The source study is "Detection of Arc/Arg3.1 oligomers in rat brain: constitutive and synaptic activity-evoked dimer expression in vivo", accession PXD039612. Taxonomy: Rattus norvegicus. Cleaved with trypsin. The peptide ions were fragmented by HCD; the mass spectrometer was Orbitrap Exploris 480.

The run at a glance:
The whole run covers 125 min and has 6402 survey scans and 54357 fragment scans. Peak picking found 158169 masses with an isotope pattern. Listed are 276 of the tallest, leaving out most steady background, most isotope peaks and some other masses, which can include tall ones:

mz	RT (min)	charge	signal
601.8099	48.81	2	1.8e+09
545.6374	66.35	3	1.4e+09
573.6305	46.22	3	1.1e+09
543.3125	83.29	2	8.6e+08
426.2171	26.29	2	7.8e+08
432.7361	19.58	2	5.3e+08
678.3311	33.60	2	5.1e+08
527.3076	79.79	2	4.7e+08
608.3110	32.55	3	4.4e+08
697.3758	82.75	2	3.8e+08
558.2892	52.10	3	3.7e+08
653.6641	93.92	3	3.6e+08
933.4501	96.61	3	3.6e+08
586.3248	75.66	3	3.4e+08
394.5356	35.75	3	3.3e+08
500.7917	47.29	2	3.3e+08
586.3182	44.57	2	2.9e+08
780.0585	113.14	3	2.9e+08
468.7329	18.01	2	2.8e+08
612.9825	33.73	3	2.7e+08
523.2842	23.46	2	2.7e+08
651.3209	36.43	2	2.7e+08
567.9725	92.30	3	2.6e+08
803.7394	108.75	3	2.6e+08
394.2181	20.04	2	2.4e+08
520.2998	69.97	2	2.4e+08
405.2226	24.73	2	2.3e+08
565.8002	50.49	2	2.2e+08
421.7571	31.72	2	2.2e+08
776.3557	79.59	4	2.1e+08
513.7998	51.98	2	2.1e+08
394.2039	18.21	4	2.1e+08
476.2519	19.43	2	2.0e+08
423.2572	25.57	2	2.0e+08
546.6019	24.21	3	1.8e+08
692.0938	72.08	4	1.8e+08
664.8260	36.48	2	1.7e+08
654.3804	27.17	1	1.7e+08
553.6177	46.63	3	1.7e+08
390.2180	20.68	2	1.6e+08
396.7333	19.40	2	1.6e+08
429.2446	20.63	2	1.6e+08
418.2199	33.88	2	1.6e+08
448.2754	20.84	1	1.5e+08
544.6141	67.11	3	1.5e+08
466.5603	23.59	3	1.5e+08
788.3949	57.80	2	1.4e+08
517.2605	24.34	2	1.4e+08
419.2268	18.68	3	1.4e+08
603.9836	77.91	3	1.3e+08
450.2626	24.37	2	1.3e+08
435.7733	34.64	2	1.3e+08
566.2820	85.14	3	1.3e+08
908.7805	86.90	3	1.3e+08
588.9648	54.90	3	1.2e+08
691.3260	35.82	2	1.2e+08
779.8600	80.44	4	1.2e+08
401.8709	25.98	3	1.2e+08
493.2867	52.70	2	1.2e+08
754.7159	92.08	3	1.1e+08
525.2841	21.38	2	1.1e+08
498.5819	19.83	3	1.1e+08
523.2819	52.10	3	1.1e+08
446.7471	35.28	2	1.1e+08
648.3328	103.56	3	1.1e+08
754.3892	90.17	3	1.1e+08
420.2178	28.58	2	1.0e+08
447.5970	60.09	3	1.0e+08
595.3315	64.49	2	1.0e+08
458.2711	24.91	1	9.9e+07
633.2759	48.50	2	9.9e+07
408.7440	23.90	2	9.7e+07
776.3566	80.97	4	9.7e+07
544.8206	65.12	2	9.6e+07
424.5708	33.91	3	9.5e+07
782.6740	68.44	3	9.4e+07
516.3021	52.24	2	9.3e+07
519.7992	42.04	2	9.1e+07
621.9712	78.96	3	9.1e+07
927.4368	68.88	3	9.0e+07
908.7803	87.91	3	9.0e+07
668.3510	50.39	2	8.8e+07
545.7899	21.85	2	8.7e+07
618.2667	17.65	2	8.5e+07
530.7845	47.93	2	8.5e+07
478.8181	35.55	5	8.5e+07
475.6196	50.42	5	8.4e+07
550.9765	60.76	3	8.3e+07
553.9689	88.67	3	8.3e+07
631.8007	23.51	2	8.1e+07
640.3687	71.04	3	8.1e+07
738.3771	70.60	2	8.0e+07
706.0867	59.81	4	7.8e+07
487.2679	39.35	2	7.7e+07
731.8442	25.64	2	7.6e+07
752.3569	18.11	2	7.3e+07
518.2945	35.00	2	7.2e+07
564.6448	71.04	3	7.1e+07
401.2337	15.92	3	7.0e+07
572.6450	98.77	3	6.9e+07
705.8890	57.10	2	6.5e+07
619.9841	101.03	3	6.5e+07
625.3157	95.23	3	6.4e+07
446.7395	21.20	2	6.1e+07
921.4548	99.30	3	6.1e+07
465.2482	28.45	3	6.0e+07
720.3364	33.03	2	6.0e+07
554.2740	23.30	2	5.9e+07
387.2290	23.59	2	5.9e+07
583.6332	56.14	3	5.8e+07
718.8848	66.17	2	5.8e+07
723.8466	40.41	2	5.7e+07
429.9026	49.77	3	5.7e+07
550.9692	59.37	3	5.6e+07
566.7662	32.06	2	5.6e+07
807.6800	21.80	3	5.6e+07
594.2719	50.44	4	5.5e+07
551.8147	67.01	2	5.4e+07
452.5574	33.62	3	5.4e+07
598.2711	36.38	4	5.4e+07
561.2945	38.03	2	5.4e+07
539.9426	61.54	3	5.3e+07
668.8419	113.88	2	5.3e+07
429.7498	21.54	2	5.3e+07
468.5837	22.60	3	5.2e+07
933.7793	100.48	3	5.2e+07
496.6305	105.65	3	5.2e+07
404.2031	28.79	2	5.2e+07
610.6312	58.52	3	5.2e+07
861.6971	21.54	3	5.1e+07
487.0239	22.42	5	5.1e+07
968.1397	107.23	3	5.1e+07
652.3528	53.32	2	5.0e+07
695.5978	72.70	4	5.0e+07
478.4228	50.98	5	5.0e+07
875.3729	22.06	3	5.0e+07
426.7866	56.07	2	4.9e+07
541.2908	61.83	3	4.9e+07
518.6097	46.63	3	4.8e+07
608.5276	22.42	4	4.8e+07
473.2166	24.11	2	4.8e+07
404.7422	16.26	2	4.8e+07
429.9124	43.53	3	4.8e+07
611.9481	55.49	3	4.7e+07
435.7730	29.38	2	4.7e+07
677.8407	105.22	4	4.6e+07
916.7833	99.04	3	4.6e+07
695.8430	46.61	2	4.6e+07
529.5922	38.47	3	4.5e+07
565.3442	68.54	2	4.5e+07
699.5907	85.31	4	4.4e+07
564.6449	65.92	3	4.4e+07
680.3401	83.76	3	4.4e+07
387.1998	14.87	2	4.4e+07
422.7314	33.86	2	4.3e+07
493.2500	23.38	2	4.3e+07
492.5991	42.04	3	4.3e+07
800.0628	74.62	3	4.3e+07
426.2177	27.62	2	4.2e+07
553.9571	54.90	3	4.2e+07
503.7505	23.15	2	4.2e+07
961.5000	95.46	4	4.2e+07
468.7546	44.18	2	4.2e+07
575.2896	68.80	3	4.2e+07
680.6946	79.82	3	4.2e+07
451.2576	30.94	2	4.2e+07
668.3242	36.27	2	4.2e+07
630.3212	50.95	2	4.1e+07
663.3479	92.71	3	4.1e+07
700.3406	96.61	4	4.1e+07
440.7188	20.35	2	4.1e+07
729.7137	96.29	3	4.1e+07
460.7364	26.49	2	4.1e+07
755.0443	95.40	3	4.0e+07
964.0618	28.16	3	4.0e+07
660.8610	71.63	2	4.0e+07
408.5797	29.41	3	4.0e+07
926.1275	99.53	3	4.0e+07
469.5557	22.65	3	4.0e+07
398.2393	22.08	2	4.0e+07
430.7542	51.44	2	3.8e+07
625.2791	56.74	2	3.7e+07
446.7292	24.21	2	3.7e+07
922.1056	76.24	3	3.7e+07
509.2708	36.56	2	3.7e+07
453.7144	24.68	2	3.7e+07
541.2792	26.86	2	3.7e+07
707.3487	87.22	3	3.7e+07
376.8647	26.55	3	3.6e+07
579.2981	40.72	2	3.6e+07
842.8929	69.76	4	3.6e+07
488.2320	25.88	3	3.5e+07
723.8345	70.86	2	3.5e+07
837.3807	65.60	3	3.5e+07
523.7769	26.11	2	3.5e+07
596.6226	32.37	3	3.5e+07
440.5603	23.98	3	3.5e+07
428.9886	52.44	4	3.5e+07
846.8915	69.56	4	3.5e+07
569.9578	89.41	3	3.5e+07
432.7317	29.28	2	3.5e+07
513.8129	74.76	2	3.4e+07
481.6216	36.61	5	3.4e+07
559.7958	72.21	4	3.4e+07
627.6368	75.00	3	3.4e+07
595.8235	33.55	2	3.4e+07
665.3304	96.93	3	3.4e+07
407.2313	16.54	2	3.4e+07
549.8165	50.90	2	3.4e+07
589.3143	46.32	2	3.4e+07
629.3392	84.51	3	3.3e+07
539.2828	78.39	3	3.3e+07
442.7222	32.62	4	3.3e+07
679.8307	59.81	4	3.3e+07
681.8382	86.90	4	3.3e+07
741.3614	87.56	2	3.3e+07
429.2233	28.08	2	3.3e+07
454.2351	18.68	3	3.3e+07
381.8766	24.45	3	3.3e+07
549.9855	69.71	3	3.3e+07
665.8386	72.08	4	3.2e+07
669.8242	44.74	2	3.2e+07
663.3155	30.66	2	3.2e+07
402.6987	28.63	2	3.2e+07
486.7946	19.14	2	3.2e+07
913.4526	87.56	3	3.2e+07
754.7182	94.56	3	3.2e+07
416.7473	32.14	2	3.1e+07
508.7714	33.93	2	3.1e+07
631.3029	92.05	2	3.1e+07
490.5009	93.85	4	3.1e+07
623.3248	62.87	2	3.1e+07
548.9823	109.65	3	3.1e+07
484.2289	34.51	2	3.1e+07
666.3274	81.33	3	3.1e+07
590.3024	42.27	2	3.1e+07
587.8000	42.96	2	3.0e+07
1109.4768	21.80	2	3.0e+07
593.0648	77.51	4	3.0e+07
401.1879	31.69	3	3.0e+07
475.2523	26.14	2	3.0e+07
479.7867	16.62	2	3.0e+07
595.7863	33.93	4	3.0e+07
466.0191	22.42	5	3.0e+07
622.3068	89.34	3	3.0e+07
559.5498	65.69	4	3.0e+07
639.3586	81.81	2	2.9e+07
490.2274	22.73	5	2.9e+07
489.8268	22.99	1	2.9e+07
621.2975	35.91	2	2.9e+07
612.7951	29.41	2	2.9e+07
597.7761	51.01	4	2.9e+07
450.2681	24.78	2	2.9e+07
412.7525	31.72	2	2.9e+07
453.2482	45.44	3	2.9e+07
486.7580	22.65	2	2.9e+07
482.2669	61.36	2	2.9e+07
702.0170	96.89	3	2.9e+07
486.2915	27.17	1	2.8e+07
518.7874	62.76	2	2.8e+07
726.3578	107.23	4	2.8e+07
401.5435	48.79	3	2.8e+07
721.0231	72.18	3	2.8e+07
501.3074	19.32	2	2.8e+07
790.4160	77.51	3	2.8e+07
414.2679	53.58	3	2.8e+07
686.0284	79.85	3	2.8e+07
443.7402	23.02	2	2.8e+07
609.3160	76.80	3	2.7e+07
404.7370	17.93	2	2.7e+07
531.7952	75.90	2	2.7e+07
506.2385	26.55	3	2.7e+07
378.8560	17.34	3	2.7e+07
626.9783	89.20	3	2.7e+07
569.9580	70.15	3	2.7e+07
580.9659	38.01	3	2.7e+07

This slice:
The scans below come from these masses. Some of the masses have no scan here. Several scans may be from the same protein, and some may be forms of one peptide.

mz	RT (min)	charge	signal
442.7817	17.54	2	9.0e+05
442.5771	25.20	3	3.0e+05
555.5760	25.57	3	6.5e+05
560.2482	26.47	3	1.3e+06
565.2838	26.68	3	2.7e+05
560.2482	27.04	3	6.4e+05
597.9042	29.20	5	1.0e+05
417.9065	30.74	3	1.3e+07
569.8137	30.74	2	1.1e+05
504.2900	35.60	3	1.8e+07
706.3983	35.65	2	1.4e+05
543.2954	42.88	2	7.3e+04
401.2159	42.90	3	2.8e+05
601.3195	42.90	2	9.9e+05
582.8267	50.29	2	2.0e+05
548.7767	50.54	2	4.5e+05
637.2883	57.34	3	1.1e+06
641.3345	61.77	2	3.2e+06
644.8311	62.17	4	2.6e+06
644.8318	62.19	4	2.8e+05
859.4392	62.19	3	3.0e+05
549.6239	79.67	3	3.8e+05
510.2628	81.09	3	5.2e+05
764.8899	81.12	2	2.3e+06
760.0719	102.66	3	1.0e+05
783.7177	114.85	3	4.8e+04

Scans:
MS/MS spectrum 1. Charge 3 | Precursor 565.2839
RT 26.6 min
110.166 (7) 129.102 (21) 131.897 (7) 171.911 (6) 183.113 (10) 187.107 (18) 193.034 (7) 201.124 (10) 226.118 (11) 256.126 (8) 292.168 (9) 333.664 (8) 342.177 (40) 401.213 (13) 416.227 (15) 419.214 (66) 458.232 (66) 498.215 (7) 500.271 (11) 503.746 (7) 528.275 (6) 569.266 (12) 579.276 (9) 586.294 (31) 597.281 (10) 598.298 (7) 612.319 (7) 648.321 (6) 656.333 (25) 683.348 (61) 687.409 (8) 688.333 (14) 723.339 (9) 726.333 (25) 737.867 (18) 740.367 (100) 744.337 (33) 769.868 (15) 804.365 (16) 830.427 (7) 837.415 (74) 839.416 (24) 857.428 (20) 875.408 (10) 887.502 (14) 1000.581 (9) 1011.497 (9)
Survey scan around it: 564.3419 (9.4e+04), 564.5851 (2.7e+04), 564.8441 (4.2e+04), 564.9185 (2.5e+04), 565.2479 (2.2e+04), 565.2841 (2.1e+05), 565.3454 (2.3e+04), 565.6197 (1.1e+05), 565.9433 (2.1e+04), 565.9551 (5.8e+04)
Fragment annotation:
y3 401.21
y4 458.23
y5 586.29
y6 683.35
y6(2+) 342.18
y7 740.37
y8 837.42
y8(2+) 419.21
b6 744.34
b7 857.43
b9 1011.50
y5-17 569.27
y6-17(2+) 333.66
y7-17 723.34
b5-18 597.28
b6-18 726.33
b7-18 839.42
a2 201.12
internal PQ 226.12
internal KEEL 500.27
Assignment: EVEKEELPGPQGPER (confidence 0.99)
Protein: NudC domain containing 3 (Nudcd3, A0A8I6A4I4)

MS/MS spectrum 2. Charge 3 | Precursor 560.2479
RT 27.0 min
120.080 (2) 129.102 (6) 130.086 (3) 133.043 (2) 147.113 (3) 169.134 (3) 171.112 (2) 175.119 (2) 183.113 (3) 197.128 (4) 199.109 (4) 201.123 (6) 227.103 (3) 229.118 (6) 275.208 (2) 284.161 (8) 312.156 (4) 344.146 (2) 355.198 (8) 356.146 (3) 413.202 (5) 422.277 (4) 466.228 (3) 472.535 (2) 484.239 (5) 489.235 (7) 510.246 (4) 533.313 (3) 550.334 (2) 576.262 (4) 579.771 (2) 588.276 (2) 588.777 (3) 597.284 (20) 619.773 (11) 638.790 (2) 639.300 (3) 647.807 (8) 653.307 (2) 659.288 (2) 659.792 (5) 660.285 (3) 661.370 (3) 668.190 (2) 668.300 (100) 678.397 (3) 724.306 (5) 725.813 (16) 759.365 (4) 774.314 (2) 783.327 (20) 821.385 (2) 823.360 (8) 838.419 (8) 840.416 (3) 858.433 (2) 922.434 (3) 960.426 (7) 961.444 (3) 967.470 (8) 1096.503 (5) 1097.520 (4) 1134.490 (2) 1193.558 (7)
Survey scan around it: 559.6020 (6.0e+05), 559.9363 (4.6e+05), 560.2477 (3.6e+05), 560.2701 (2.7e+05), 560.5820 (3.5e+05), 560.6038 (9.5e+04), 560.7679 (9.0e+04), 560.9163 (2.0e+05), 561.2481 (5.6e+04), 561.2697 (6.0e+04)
Fragment annotation:
y1 175.12
y5 724.31
y7(2+) 489.24
y8(2+) 576.26
y9(2+) 619.77
y10(2+) 668.30
y11(2+) 725.81
y12(2+) 783.33
b2 229.12
b3 344.15
y7-17 960.43
y8-17 1134.49
y10-18(2+) 659.29
y10-17(2+) 659.79
y12-18(2+) 774.31
a2 201.12
internal PE-28 199.11
internal PE 227.10
imm(C(cam)) 133.04
Assignment: LDDPSC[Propionamide]PRPEC[Carbamidomethyl]YR (confidence 0.90)
Protein: Eukaryotic translation initiation factor 2 subunit 3, X-linked (Eif2s3, P81795)

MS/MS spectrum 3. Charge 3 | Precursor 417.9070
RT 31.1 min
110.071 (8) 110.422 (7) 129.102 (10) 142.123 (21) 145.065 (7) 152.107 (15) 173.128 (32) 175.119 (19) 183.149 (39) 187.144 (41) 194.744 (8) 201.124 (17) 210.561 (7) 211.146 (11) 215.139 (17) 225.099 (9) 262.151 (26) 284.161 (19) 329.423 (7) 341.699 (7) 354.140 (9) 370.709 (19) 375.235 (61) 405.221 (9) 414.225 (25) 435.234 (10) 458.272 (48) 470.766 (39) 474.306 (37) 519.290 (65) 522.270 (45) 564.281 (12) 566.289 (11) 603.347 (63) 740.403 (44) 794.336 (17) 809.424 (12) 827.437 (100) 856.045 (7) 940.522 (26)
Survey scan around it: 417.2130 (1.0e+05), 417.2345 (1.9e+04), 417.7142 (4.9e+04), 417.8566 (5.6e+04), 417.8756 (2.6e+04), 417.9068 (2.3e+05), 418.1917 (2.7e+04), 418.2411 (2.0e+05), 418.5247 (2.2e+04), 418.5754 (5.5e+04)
Fragment annotation:
y1 175.12
y2 262.15
y3 375.24
y4 474.31
y5 603.35
y6 740.40
y6(2+) 370.71
y7 827.44
y7(2+) 414.23
y8 940.52
y8(2+) 470.77
y9(2+) 519.29
b2 215.14
y7-18 809.42
y7-18(2+) 405.22
a2 187.14
internal LS-28 173.13
internal PL-28 183.15
internal LS 201.12
internal PL 211.15
internal SH 225.10
internal SHE 354.14
internal PLSH 435.23
internal PLSHE 564.28
imm(H) 110.07
Assignment: LTPLSHEVISR (confidence 0.99)
Protein: Eukaryotic translation initiation factor 2 subunit 3, X-linked (Eif2s3, P81795)

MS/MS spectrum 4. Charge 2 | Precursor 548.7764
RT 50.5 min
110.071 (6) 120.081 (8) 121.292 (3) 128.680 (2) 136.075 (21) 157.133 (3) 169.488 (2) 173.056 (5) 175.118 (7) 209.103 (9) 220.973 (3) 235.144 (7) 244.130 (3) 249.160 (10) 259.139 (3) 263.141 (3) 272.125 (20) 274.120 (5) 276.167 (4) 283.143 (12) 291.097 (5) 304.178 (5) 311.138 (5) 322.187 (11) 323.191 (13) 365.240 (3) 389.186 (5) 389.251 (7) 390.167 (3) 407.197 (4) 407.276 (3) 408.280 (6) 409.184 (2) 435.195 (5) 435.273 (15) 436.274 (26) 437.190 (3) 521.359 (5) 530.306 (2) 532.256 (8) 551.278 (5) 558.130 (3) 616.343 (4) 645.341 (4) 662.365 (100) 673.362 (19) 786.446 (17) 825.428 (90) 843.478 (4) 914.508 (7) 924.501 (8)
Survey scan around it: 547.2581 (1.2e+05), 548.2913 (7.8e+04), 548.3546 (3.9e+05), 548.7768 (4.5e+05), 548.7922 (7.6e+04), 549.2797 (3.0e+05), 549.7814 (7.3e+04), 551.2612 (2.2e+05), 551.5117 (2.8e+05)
Fragment annotation:
y1 175.12
y2 276.17
y3 389.25
y5 662.37
y6 825.43
y7 924.50
b2 173.06
b3 272.13
y2-17 259.14
y4-17 532.26
y5-17 645.34
a3 244.13
internal VY-28 235.14
internal VY 263.14
internal IC[Carbamidomethyl] 274.12
imm(Y) 136.08
Assignment: GDVYIC[Carbamidomethyl]LTR (confidence 0.99)
Protein: Leucine-rich glioma-inactivated protein 1 (Lgi1, Q8K4Y5)

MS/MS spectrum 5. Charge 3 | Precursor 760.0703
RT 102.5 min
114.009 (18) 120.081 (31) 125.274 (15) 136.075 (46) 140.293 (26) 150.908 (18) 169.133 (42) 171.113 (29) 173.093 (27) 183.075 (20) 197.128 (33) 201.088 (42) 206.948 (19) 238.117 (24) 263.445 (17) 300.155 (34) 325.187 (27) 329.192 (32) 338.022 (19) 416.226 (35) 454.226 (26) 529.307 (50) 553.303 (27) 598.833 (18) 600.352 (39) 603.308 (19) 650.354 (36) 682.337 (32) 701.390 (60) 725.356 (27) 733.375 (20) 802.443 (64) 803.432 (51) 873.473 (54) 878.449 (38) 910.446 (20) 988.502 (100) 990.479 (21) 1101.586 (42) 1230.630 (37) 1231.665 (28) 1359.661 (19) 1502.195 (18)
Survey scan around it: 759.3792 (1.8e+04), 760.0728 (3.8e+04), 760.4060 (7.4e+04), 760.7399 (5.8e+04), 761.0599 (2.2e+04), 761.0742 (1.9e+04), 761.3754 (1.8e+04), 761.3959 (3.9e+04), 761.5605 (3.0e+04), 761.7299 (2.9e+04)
Fragment annotation:
y3 329.19
y4 416.23
y5 529.31
y6 600.35
y7 701.39
y8 802.44
y9 873.47
y10 988.50
y11 1101.59
y12 1230.63
b2 201.09
b3 300.16
b2-18 183.08
b8-17 803.43
a2 173.09
internal VP-28 169.13
internal AV 171.11
internal VP 197.13
internal PVQ 325.19
internal PVQE 454.23
internal PVQEVE 682.34
Assignment: EAVPVPVQEVEIDATTALSGPR (confidence 0.99)
Protein: NudC domain containing 3 (Nudcd3, A0A8I6A4I4)

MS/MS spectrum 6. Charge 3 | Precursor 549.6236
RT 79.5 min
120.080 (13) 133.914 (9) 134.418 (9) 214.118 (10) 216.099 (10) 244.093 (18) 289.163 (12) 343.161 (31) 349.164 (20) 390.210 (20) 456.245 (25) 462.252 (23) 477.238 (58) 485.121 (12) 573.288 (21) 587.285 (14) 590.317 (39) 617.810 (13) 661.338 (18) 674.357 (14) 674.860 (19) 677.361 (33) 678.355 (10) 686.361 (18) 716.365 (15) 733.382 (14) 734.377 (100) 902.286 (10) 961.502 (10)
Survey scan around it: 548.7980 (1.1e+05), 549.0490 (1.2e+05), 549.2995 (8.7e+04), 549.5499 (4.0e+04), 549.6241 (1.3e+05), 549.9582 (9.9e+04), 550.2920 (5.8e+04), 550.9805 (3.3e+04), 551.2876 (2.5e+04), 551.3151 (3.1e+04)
Fragment annotation:
y3 289.16
y4 390.21
y5 477.24
y6 590.32
y7 677.36
y8 734.38
y10 961.50
b2 244.09
b3 343.16
b4 456.25
b5 587.29
b6 686.36
y6-17 573.29
y8-18 716.37
a2 216.10
internal VN 214.12
Assignment: NEVLMVNIGSLSTGGR (confidence 0.99)
Protein: Eukaryotic translation initiation factor 2 subunit 3, X-linked (Eif2s3, P81795) (or a close relative)

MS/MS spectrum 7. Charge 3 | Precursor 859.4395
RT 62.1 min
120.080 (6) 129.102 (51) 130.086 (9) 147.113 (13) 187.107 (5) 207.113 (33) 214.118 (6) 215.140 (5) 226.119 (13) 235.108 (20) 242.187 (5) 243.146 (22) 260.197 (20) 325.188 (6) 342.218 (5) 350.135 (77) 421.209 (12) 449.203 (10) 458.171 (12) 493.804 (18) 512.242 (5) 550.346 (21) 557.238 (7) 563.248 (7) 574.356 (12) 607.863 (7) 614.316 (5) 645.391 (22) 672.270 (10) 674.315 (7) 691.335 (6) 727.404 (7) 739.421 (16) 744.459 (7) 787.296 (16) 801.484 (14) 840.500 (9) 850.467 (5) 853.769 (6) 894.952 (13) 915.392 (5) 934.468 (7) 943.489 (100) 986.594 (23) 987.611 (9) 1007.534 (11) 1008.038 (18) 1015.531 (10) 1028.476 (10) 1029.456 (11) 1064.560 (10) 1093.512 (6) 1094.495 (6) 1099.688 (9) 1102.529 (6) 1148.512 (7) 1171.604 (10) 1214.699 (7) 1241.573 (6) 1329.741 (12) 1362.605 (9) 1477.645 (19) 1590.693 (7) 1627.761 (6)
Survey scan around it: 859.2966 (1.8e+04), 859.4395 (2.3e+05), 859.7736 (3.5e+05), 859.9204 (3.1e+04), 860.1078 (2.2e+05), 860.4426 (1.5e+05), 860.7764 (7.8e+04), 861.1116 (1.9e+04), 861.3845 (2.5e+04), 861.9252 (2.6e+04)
Fragment annotation:
y1 147.11
y2 260.20
y6 574.36
y7 645.39
y8 744.46
y9 801.48
y11 986.59
y11(2+) 493.80
y12 1099.69
y12(2+) 550.35
y13 1214.70
y13(2+) 607.86
y14 1329.74
y18(2+) 894.95
y19(2+) 943.49
y20(2+) 1007.53
y21(2+) 1064.56
y23(2+) 1171.60
b2 235.11
b3 350.14
b4 449.20
b5 563.25
b6 691.34
b10 1148.51
b12 1362.61
b13 1477.65
b14 1590.69
b22(2+) 1102.53
y1-18 129.10
y1-17 130.09
y2-18 242.19
y10-18 840.50
b6-17 674.32
b22-18(2+) 1093.51
a2 207.11
a4 421.21
precursor-17(3+) 853.77
internal VN 214.12
internal NK 243.15
internal PGC[Carbamidomethyl]E[Methyl] 458.17
internal PGC[Carbamidomethyl]E[Methyl]V 557.24
internal PGC[Carbamidomethyl]E[Methyl]VD 672.27
imm(F) 120.08
y20(2+) 13C 1008.04
Assignment: SFDVNKPGC[Carbamidomethyl]E[Methyl]VDDLKGGVAGGSILK (confidence 0.85)
Protein: Eukaryotic translation initiation factor 2 subunit 3, X-linked (Eif2s3, P81795) (or a close relative)

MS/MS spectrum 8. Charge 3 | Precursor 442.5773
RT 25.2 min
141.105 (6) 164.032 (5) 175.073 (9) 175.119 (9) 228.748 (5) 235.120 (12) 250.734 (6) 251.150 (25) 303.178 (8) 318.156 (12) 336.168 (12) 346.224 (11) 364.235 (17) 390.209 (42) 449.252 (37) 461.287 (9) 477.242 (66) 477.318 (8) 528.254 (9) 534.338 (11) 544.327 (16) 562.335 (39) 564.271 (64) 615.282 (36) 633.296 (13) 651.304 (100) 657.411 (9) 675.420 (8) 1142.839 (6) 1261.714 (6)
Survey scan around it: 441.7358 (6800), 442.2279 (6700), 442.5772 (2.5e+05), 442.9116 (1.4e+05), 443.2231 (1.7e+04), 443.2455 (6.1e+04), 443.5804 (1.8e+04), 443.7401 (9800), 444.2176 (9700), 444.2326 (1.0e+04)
Fragment annotation:
y1 175.12
y2 303.18
y3 390.21
y4 477.24
y5 564.27
y6 651.30
b3 336.17
b4 449.25
b5 562.34
b6 675.42
y6-18 633.30
b3-18 318.16
b5-18 544.33
b6-18 657.41
a5 534.34
internal SS 175.07
internal PH 235.12
internal HL 251.15
internal HLI 364.24
internal PHLI 461.29
internal HLIL 477.32
Assignment: TPHLILSSSSQR (confidence 0.99)
Protein: Leucine-rich glioma-inactivated protein 1 (Lgi1, Q8K4Y5)

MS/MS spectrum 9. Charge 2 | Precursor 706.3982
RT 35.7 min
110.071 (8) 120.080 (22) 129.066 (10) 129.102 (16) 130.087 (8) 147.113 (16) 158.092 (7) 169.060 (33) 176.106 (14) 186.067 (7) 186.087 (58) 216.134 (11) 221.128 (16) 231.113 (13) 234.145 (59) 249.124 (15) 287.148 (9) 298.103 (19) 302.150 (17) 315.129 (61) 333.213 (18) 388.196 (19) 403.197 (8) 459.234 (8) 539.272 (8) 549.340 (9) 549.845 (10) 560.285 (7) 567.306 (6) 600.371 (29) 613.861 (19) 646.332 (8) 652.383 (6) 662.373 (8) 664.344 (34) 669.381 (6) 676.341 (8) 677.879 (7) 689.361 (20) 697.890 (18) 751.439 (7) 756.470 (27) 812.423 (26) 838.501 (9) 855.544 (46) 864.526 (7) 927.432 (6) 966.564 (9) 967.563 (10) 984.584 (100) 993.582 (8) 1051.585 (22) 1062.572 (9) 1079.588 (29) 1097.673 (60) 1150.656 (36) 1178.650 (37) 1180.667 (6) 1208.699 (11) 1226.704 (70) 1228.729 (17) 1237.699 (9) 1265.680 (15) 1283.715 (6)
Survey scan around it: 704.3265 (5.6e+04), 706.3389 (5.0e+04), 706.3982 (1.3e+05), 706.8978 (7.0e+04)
Fragment annotation:
y1 147.11
y2 234.15
y3 333.21
y6 600.37
y7 756.47
y8 855.54
y9 984.58
y10 1097.67
y10(2+) 549.34
y11 1226.70
y11(2+) 613.86
y12(2+) 677.88
b2 186.09
b3 315.13
b7 812.42
b10 1079.59
b11 1178.65
b12 1265.68
y1-18 129.10
y1-17 130.09
y2-18 216.13
y8-17 838.50
y9-18 966.56
y9-17 967.56
y11-18 1208.70
y12-17(2+) 669.38
b2-17 169.06
b3-17 298.10
b10-17 1062.57
a2 158.09
a10 1051.59
a11 1150.66
precursor-17(2+) 697.89
y10(2+) 13C 549.85
Assignment: GQEIEVRPGIVSK (confidence 0.99)
Protein: Eukaryotic translation initiation factor 2 subunit 3, X-linked (Eif2s3, P81795) (or a close relative)

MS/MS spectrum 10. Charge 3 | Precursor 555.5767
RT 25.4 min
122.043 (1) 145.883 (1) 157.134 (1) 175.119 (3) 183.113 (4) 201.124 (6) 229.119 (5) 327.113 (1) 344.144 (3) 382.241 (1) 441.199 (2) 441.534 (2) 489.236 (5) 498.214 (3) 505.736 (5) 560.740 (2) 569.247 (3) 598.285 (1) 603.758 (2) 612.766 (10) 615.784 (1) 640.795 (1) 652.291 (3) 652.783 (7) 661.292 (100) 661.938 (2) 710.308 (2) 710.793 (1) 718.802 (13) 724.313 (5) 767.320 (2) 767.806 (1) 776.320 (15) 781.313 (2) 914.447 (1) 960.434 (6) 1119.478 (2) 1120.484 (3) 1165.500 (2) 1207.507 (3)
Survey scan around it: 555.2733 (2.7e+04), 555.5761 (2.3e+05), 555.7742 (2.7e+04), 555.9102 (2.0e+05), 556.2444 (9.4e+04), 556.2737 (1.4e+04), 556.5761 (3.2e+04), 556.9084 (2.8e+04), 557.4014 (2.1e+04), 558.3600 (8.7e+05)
Against scan 2, this peptide measures about 14.01 Da lighter. The peaks in common include scan 2's b2, b3, y1, y5 and y7(2+). Shifted by that mass, divided by the ion's charge: scan 2's y8(2+) to 569.25, y9(2+) to 612.77, y10(2+) to 661.29, y11(2+) to 718.80, y12(2+) to 776.32.
Fragment annotation:
y1 175.12
y3 498.21
y5 724.31
y7(2+) 489.24
y8(2+) 569.25
y9(2+) 612.77
y10(2+) 661.29
y11(2+) 718.80
y12(2+) 776.32
b2 229.12
b3 344.14
b4 441.20
y7-17 960.43
y8-18 1119.48
y8-17 1120.48
y8-17(2+) 560.74
y9-17 1207.51
y9-18(2+) 603.76
y10-18(2+) 652.29
y10-17(2+) 652.78
y12-18(2+) 767.32
y12-17(2+) 767.81
a2 201.12
Assignment: LDDPSC[Carbamidomethyl]PRPEC[Carbamidomethyl]YR (confidence 0.99)
Protein: Eukaryotic translation initiation factor 2 subunit 3, X-linked (Eif2s3, P81795)

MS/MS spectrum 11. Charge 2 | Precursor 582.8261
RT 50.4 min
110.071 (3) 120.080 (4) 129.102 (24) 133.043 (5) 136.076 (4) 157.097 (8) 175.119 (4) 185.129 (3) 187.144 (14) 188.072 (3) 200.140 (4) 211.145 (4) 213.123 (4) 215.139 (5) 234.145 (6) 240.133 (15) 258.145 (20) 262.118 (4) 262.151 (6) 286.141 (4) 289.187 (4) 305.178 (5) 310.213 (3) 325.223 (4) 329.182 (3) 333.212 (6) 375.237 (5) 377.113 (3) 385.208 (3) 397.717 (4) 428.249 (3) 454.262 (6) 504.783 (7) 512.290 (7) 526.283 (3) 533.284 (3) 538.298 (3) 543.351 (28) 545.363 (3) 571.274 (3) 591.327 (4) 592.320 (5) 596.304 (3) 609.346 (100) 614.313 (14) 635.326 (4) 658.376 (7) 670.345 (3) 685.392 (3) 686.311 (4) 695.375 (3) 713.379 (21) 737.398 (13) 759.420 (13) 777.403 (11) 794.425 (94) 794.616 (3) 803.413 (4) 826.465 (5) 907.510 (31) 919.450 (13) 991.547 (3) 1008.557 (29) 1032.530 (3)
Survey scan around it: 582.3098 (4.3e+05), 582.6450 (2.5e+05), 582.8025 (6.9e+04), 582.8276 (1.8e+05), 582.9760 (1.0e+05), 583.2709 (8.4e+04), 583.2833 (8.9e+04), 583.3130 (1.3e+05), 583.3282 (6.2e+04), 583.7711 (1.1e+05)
Fragment annotation:
y1 175.12
y2 262.15
y3 375.24
y4 512.29
y5 609.35
y5(2+) 305.18
y6 737.40
y7 794.43
y7(2+) 397.72
y8 907.51
y8(2+) 454.26
y9 1008.56
y9(2+) 504.78
b2 157.10
b3 258.15
b5 428.25
y5-17 592.32
y7-17 777.40
b3-18 240.13
b6-18 538.30
a2 129.10
internal TL-28 187.14
internal TL 215.14
imm(H) 110.07
Assignment: GVTLGQPHLSR (confidence 0.99)
Protein: Eukaryotic translation initiation factor 2 subunit 3, X-linked (Eif2s3, P81795) (or a close relative)

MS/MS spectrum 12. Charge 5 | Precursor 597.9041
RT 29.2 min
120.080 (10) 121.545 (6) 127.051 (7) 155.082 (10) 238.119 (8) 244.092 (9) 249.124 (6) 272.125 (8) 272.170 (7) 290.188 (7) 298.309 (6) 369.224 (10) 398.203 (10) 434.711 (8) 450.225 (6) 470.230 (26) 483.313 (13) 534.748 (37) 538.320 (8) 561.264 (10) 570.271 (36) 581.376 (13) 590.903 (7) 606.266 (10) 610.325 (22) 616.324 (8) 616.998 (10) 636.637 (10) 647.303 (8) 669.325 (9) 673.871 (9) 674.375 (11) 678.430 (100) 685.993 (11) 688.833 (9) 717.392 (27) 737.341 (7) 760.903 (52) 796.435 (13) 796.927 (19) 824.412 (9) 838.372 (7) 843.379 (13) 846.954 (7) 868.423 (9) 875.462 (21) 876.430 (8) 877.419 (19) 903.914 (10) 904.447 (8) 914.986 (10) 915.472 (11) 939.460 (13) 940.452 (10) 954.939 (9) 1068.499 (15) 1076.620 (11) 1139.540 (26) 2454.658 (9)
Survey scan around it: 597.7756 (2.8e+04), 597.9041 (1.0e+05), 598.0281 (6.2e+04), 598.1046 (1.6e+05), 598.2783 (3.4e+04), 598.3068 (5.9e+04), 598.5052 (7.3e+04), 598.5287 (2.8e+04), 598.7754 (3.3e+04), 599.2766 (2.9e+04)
Fragment annotation:
y2 272.17
y5 581.38
y6 678.43
y10(2+) 538.32
y13(2+) 673.87
y14(2+) 717.39
y15(2+) 760.90
y16(2+) 796.44
y17(2+) 846.95
y18(2+) 875.46
y19(3+) 616.32
b6 610.33
b8 868.42
b8(2+) 434.71
b9 939.46
b9(2+) 470.23
b10 1068.50
b10(2+) 534.75
b11 1139.54
b11(2+) 570.27
b13(2+) 647.30
y19-18(2+) 914.99
y19-17(2+) 915.47
b11-18(2+) 561.26
b14-18(2+) 688.83
internal PG 155.08
internal AEA 272.13
internal GPKD 398.20
y13(2+) 13C 674.38
Assignment: KVTHGSEEAEAPGTASSAAEGPKDPPVLPR (confidence 0.99)
Protein: NudC domain containing 3 (Nudcd3, A0A8I6A4I4)

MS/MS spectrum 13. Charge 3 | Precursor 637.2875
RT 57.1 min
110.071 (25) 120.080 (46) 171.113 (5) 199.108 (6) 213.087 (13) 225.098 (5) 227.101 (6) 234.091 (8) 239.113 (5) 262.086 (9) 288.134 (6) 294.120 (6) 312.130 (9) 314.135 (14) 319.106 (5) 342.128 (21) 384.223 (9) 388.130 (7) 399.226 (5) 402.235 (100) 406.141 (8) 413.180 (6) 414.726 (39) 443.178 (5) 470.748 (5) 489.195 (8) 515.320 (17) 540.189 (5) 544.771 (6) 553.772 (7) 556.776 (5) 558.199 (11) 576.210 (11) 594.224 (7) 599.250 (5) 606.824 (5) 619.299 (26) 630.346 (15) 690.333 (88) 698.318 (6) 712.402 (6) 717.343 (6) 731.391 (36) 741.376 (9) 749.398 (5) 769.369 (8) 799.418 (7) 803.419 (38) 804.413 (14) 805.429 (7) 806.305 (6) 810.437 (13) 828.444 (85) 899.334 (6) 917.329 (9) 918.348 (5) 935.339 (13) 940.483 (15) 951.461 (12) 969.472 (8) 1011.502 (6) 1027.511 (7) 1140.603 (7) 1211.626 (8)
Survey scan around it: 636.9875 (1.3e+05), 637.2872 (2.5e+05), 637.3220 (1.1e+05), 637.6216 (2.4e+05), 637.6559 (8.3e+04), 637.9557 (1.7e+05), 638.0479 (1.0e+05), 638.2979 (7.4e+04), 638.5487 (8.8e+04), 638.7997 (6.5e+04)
Fragment annotation:
y4 402.24
y5 515.32
y6 630.35
y7 731.39
y8 828.44
y8(2+) 414.73
b2 262.09
b3 319.11
b4 406.14
b6 594.22
b8 806.31
b9 935.34
y4-18 384.22
y8-18 810.44
b4-18 388.13
b6-18 576.21
b9-18 917.33
a2 234.09
internal TP-28 171.11
internal TP 199.11
internal PD 213.09
internal TPD 314.14
internal PDE 342.13
internal TPDE 443.18
internal PDEF 489.20
imm(F) 120.08
Assignment: SC[Propionamide]GSSTPDEFPTDIPGTK (confidence 0.75)
Protein: Eukaryotic translation initiation factor 2 subunit 3, X-linked (Eif2s3, P81795), if the peptide is right

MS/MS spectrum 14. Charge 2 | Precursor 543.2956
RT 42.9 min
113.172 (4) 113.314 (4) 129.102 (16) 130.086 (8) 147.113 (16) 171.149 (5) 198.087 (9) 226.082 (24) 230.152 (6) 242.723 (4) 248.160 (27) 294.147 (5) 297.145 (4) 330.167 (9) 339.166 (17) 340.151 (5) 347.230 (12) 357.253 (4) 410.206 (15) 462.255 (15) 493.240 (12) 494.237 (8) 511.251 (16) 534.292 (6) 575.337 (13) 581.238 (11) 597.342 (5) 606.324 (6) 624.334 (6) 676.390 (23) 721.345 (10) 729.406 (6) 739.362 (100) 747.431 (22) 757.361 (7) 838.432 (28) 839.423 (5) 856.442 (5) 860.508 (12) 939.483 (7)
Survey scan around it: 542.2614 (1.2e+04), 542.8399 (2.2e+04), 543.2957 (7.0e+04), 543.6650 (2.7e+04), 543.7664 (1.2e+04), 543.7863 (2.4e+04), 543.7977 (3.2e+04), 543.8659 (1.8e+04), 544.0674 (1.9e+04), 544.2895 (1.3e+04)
Fragment annotation:
y1 147.11
y2 248.16
y3 347.23
y4 462.26
y5 575.34
y6 676.39
y7 747.43
y8 860.51
b2 226.08
b3 339.17
b4 410.21
b5 511.25
b6 624.33
b7 739.36
b8 838.43
b9 939.48
y1-18 129.10
y1-17 130.09
y2-18 230.15
y7-18 729.41
b5-18 493.24
b6-18 606.32
b7-18 721.35
a2 198.09
precursor-18(2+) 534.29
internal TLD 330.17
Assignment: QD[Dehydrated]LATLDVTK (confidence 0.85)
Protein: Eukaryotic translation initiation factor 2 subunit 3, X-linked (Eif2s3, P81795) (or a close relative)

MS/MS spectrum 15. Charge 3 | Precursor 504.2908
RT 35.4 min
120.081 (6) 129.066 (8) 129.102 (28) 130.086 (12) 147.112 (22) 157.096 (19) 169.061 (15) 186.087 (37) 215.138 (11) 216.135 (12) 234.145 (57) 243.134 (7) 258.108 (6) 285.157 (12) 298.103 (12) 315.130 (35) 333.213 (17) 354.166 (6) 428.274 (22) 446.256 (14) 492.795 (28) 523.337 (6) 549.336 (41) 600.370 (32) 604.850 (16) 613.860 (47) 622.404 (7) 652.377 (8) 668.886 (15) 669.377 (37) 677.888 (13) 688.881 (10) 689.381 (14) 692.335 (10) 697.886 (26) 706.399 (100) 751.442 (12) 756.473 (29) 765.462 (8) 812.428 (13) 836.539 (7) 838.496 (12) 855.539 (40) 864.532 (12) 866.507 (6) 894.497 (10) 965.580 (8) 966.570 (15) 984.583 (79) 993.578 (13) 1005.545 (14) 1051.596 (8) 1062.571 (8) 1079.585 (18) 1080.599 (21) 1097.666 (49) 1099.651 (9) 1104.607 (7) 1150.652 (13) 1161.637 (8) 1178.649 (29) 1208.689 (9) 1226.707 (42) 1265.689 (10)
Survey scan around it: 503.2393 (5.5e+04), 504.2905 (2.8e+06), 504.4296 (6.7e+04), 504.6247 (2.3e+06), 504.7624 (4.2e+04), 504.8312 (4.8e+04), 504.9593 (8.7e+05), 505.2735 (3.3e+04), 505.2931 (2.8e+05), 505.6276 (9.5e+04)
Against scan 9, this peptide measures about 99.07 Da heavier. Shared peaks include that scan's y7, y8, y9, y10, y10(2+), y11, y11(2+) and y12(2+). Shifted by that mass: that scan's b2 to 285.16 (b3 here), b10 to 1178.65 (b11 here).
Fragment annotation:
y1 147.11
y2 234.15
y3 333.21
y6 600.37
y7 756.47
y8 855.54
y8(2+) 428.27
y9 984.58
y9(2+) 492.80
y10 1097.67
y10(2+) 549.34
y11 1226.71
y11(2+) 613.86
y12(2+) 677.89
y13(2+) 706.40
b2 157.10
b3 285.16
b11 1178.65
y1-17 130.09
y2-18 216.14
y4-17(2+) 215.14
y9-18 966.57
y11-18 1208.69
y11-18(2+) 604.85
y12-18(2+) 668.89
y12-17(2+) 669.38
y13-17(2+) 697.89
a2 129.10
a11 1150.65
internal GQ 186.09
internal EI 243.13
internal QE 258.11
internal GQE 315.13
Assignment: VGQEIEVRPGIVSK (confidence 0.99)
Protein: Eukaryotic translation initiation factor 2 subunit 3, X-linked (Eif2s3, P81795) (or a close relative)

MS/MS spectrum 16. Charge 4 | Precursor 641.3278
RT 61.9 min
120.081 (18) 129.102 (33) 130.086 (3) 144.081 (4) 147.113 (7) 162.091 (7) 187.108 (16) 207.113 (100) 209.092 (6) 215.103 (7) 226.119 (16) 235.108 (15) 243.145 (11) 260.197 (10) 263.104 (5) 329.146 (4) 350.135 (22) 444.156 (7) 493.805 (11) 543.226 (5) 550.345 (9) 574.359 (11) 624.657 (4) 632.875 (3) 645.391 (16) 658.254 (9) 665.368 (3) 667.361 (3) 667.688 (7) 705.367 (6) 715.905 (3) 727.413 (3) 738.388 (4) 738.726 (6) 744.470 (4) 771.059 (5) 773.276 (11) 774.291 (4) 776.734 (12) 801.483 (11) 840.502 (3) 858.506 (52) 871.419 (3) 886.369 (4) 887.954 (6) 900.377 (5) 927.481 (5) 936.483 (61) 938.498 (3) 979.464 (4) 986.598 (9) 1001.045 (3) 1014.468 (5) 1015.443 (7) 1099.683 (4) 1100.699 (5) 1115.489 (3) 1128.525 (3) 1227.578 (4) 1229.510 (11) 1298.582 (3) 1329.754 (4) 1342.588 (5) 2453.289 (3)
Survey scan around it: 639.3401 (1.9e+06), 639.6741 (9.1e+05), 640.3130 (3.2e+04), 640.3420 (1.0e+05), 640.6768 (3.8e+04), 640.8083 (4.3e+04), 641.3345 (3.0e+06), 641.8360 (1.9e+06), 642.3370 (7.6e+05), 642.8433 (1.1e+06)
Compared with scan 7, the neutral mass is about 14.01 Da lighter. Shared peaks include that scan's y6, y7, y8, y9, y11, y11(2+), y12 and y12(2+). Shifted by that mass, divided by the ion's charge: scan 7's y18(2+) to 887.95, y19(2+) to 936.48.
Fragment annotation:
y1 147.11
y2 260.20
y6 574.36
y7 645.39
y8 744.47
y9 801.48
y10 858.51
y11 986.60
y11(2+) 493.81
y12 1099.68
y12(2+) 550.35
y14(2+) 665.37
y18(2+) 887.95
y19(2+) 936.48
y19(3+) 624.66
y20(3+) 667.36
y21(3+) 705.37
y22(3+) 738.39
y23(3+) 776.73
b2 235.11
b3 350.14
y1-18 129.10
y1-17 130.09
y10-18 840.50
y19-18(2+) 927.48
b20-18(2+) 1014.47
a2 207.11
internal DV-28 187.11
internal DV 215.10
internal NK 243.15
internal FD 263.10
internal DVN 329.15
internal PGC[Carbamidomethyl]E 444.16
internal PGC[Carbamidomethyl]EV 543.23
internal PGC[Carbamidomethyl]EVD 658.25
imm(F) 120.08
y22(3+) 13C 738.73
Assignment: SFDVNKPGC[Carbamidomethyl]EVDDLKGGVAGGSILK (confidence 0.99)
Protein: Eukaryotic translation initiation factor 2 subunit 3, X-linked (Eif2s3, P81795) (or a close relative)

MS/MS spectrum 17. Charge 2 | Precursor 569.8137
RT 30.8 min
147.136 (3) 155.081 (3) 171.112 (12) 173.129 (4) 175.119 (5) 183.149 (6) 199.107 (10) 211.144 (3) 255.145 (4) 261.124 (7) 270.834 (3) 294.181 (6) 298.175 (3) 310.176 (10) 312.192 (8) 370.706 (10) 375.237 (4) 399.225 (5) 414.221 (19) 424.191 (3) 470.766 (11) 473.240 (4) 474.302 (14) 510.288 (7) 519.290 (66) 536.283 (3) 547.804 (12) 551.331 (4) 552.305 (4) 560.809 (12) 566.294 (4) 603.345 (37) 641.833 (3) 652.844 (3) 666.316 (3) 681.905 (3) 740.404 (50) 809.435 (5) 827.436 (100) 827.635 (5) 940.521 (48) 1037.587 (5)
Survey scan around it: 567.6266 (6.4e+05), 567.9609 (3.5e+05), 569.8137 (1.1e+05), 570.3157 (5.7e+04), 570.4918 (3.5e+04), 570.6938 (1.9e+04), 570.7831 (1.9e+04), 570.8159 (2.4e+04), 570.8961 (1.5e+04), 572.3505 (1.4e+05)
Against scan 3, the neutral mass is about 113.09 Da lighter. The two peak together, so the shorter may have broken off the longer in the ion source. The peaks in common include scan 3's y5, y6, y6(2+), y7, y7(2+), y8, y8(2+) and y9(2+).
Fragment annotation:
y1 175.12
y3 375.24
y4 474.30
y5 603.35
y6 740.40
y6(2+) 370.71
y7 827.44
y7(2+) 414.22
y8 940.52
y8(2+) 470.77
y9(2+) 519.29
b2 199.11
b3 312.19
b4 399.23
b5 536.28
y9-18(2+) 510.29
b3-18 294.18
a2 171.11
precursor-18(2+) 560.81
internal PL-28 183.15
internal PL 211.14
internal PLS 298.18
Assignment: TPLSHEVISR (confidence 0.99)
Protein: Eukaryotic translation initiation factor 2 subunit 3, X-linked (Eif2s3, P81795)

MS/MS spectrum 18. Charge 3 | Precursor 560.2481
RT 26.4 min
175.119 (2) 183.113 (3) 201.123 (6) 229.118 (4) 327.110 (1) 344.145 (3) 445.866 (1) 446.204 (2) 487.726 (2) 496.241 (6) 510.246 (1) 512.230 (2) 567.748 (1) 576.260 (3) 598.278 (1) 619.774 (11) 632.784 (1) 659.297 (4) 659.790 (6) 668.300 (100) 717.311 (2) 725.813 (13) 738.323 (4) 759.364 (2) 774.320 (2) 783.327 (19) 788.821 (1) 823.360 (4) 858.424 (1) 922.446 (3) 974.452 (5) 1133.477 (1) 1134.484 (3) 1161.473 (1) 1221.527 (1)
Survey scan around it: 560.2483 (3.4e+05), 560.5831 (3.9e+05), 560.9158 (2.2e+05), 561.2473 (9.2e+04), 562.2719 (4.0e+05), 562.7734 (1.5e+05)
The same precursor as scan 2. A modification may sit on another residue here, which would move the fragments between the two sites. Shared peaks include scan 2's b2, b3, y1, y8(2+), y9(2+), y10(2+), y11(2+) and y12(2+).
Fragment annotation:
y1 175.12
y3 512.23
y5 738.32
y7(2+) 496.24
y8(2+) 576.26
y9(2+) 619.77
y10(2+) 668.30
y10(3+) 445.87
y11(2+) 725.81
y12(2+) 783.33
b2 229.12
b3 344.15
y7-17 974.45
y7-17(2+) 487.73
y8-17 1134.48
y8-17(2+) 567.75
y10-18(2+) 659.30
y10-17(2+) 659.79
y12-18(2+) 774.32
a2 201.12
internal PSC[Carbamidomethyl]PR 598.28
y10(3+) 13C 446.20
Assignment: LDDPSC[Carbamidomethyl]PRPEC[Propionamide]YR (confidence 0.75)
Protein: Eukaryotic translation initiation factor 2 subunit 3, X-linked (Eif2s3, P81795), if the peptide is right

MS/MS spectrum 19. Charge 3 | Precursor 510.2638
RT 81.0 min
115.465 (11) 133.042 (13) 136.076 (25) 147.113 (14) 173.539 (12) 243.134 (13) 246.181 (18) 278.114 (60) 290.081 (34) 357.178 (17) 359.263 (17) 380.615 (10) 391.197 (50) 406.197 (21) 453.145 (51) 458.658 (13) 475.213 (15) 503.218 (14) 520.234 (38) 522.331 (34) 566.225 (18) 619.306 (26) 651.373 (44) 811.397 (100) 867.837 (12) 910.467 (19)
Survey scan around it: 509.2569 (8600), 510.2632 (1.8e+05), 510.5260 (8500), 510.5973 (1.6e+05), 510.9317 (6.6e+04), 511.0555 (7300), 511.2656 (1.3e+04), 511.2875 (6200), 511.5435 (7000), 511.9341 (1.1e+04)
Fragment annotation:
y1 147.11
y2 246.18
y3 359.26
y4 522.33
y5 651.37
y6 811.40
y6(2+) 406.20
y7 910.47
b2 278.11
b3 391.20
b4 520.23
b5 619.31
b4-17 503.22
internal IE 243.13
internal C[Carbamidomethyl]E 290.08
internal NIE 357.18
internal C[Carbamidomethyl]EY 453.15
internal C[Carbamidomethyl]EYI 566.23
imm(C(cam)) 133.04
imm(Y) 136.08
Assignment: YNIEVVC[Carbamidomethyl]EYIVK (confidence 0.99)
Protein: Eukaryotic translation initiation factor 2 subunit 3, X-linked (Eif2s3, P81795) (or a close relative)

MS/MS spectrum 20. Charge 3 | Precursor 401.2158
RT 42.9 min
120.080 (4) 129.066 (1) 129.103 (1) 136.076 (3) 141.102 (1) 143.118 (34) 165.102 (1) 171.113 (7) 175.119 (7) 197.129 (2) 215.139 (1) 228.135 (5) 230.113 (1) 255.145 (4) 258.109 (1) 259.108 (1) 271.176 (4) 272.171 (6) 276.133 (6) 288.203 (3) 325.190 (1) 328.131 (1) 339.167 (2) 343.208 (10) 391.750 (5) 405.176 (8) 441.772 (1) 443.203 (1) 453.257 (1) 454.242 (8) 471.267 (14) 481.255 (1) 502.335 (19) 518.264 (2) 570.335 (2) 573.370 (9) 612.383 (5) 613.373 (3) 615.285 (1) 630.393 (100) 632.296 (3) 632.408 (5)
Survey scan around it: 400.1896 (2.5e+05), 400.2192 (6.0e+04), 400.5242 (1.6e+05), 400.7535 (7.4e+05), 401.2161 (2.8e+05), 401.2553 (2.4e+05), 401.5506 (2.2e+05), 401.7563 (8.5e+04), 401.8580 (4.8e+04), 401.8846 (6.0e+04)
Fragment annotation:
y1 175.12
y2 272.17
y3 343.21
y4 471.27
y5 570.34
b2 276.13
b3 405.18
b4 518.26
y2-17 255.15
y4-18 453.26
y4-17 454.24
b2-17 259.11
imm(F) 120.08
Assignment: FQELNVQAPR (confidence 0.99)
Protein: Leucine-rich glioma-inactivated protein 1 (Lgi1, Q8K4Y5)
Likely co-fragmented peptide: GLGATLLR, charge 2, m/z 400.75; its peaks: b2 171.11, b3 228.14, y2 288.20, y4 502.34, y5 573.37, y6 630.39

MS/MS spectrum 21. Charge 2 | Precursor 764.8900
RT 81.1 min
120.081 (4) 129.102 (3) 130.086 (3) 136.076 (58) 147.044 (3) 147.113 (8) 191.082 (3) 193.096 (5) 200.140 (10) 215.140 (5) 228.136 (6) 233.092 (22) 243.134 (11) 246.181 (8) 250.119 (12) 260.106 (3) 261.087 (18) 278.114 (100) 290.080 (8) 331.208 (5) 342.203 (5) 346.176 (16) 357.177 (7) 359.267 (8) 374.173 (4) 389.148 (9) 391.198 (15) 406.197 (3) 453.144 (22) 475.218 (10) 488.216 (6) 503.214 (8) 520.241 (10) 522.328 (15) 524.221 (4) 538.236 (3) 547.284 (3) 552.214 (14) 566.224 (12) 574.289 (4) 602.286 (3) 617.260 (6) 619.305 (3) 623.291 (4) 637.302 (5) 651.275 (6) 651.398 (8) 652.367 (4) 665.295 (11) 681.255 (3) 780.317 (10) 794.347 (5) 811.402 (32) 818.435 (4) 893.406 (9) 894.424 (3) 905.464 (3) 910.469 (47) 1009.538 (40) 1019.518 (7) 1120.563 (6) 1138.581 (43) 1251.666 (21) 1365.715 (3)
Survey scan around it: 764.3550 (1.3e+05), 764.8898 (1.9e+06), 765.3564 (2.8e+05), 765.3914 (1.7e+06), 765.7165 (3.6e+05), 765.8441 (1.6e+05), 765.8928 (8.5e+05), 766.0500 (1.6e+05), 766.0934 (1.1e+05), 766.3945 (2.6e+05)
Same neutral mass as scan 19, at another charge and at about the same time. Recurring here: that scan's b4, b5, y1, y2, y3, y4, y6 and y7.
Fragment annotation:
y1 147.11
y2 246.18
y3 359.27
y4 522.33
y6 811.40
y7 910.47
y8 1009.54
y9 1138.58
y10 1251.67
y11 1365.72
b2 278.11
b3 391.20
b4 520.24
b5 619.31
y1-18 129.10
y1-17 130.09
y9-18 1120.56
b2-18 260.11
b2-17 261.09
b3-17 374.17
b4-17 503.21
b5-17 602.29
a2 250.12
internal NI-28 200.14
internal IE-28 215.14
internal NI 228.14
internal IE 243.13
internal C[Carbamidomethyl]E 290.08
internal IEV 342.20
internal NIE 357.18
internal VC[Carbamidomethyl]E 389.15
internal EYI 406.20
internal C[Carbamidomethyl]EY 453.14
internal EVVC[Carbamidomethyl] 488.22
internal VC[Carbamidomethyl]EY 552.21
internal C[Carbamidomethyl]EYI 566.22
imm(Y) 136.08
Assignment: YNIEVVC[Carbamidomethyl]EYIVK (confidence 0.99)
Protein: Eukaryotic translation initiation factor 2 subunit 3, X-linked (Eif2s3, P81795) (or a close relative)

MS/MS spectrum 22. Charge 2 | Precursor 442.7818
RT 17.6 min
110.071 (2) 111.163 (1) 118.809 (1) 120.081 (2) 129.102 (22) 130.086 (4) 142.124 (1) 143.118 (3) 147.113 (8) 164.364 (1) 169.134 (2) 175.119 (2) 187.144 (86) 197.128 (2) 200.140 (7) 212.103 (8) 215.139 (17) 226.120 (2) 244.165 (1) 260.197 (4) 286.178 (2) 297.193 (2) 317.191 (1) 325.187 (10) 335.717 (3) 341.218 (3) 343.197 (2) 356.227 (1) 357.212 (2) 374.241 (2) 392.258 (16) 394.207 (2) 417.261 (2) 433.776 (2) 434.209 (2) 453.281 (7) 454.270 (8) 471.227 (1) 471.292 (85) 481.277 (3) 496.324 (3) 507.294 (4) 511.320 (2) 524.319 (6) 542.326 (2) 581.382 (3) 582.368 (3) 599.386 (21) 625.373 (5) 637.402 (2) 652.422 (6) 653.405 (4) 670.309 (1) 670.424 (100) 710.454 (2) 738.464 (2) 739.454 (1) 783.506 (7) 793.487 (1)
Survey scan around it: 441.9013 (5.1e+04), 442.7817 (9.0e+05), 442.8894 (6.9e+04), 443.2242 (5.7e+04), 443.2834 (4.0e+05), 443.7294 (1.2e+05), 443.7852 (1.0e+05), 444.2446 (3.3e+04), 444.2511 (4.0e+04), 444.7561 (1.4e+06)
Fragment annotation:
y1 147.11
y2 260.20
y3 374.24
y4 471.29
y5 599.39
y6 670.42
y6(2+) 335.72
y7 783.51
y7(2+) 392.26
b2 215.14
b3 286.18
b5 511.32
b6 625.37
y1-18 129.10
y1-17 130.09
y3-18 356.23
y3-17 357.21
y4-18 453.28
y4-17 454.27
y5-17 582.37
y6-17 653.41
b2-18 197.13
a2 187.14
precursor-18(2+) 433.78
internal AK 200.14
internal PN 212.10
internal AKP 297.19
internal PNL 325.19
Assignment: TLAKPNLK (confidence 0.99)
Protein: Trifunctional enzyme subunit beta, mitochondrial (Hadhb, Q60587)

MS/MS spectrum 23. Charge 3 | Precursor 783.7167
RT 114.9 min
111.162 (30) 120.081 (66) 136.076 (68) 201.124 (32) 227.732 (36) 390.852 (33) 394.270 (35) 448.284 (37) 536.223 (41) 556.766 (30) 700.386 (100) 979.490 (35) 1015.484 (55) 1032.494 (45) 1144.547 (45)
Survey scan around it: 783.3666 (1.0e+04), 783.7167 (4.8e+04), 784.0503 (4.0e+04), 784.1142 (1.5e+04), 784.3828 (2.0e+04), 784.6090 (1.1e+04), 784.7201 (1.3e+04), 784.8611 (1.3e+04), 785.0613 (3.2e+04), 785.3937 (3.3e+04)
Fragment annotation:
y6 700.39
y9 1015.48
y10 1144.55
y17(2+) 1032.49
imm(Y) 136.08
Assignment: VGEYWWSAILEGEEPIDIDK (confidence 0.60)
Protein: NudC domain containing 3 (Nudcd3, A0A8I6A4I4), if the peptide is right

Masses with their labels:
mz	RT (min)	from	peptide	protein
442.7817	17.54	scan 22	TLAKPNLK	Hadhb
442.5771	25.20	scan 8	TPHLILSSSSQR	Lgi1
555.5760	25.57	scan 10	LDDPSC[Carbamidomethyl]PRPEC[Carbamidomethyl]YR	Eif2s3
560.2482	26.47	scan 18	LDDPSC[Carbamidomethyl]PRPEC[Propionamide]YR (uncertain)	Eif2s3, if the peptide is right
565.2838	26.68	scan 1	EVEKEELPGPQGPER	Nudcd3
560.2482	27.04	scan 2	LDDPSC[Propionamide]PRPEC[Carbamidomethyl]YR	Eif2s3
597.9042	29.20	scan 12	KVTHGSEEAEAPGTASSAAEGPKDPPVLPR	Nudcd3
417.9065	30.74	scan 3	LTPLSHEVISR	Eif2s3
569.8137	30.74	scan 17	TPLSHEVISR	Eif2s3
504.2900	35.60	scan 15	VGQEIEVRPGIVSK	Eif2s3 (or a close relative)
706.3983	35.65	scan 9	GQEIEVRPGIVSK	Eif2s3 (or a close relative)
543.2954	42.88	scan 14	QD[Dehydrated]LATLDVTK	Eif2s3 (or a close relative)
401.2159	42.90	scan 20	FQELNVQAPR	Lgi1
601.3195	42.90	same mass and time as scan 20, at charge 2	FQELNVQAPR	Lgi1
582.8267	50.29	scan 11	GVTLGQPHLSR	Eif2s3 (or a close relative)
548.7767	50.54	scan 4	GDVYIC[Carbamidomethyl]LTR	Lgi1
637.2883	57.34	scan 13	SC[Propionamide]GSSTPDEFPTDIPGTK (uncertain)	Eif2s3, if the peptide is right
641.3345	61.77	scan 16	SFDVNKPGC[Carbamidomethyl]EVDDLKGGVAGGSILK	Eif2s3 (or a close relative)
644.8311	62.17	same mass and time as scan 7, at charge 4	SFDVNKPGC[Carbamidomethyl]E[Methyl]VDDLKGGVAGGSILK	Eif2s3 (or a close relative)
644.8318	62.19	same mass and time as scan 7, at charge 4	SFDVNKPGC[Carbamidomethyl]E[Methyl]VDDLKGGVAGGSILK	Eif2s3 (or a close relative)
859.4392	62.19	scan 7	SFDVNKPGC[Carbamidomethyl]E[Methyl]VDDLKGGVAGGSILK	Eif2s3 (or a close relative)
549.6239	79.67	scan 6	NEVLMVNIGSLSTGGR	Eif2s3 (or a close relative)
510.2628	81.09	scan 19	YNIEVVC[Carbamidomethyl]EYIVK	Eif2s3 (or a close relative)
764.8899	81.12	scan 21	YNIEVVC[Carbamidomethyl]EYIVK	Eif2s3 (or a close relative)
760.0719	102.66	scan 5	EAVPVPVQEVEIDATTALSGPR	Nudcd3
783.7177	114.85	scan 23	VGEYWWSAILEGEEPIDIDK (uncertain)	Nudcd3, if the peptide is right

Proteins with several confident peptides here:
- Scans 1, 5 and 12: 3 peptides of NudC domain containing 3 (Nudcd3, A0A8I6A4I4). These scans cover residues 106-172 of its 363 residues. Scan 23 may belong here too.
- Scans 2, 3, 6, 7, 9, 10, 11, 14, 15, 16, 17, 19 and 21: 10 peptides of Eukaryotic translation initiation factor 2 subunit 3, X-linked (Eif2s3, P81795). These scans cover residues 7-38, 91-103, 230-241, 261-285, 290-303 and 401-416 of its 472 residues. 7 of the peptides could also come from a close relative. Scans 13 and 18 may belong here too.
- Scans 4, 8 and 20: 3 peptides of Leucine-rich glioma-inactivated protein 1 (Lgi1, Q8K4Y5). These scans cover residues 396-407, 442-450 and 514-523 of its 557 residues.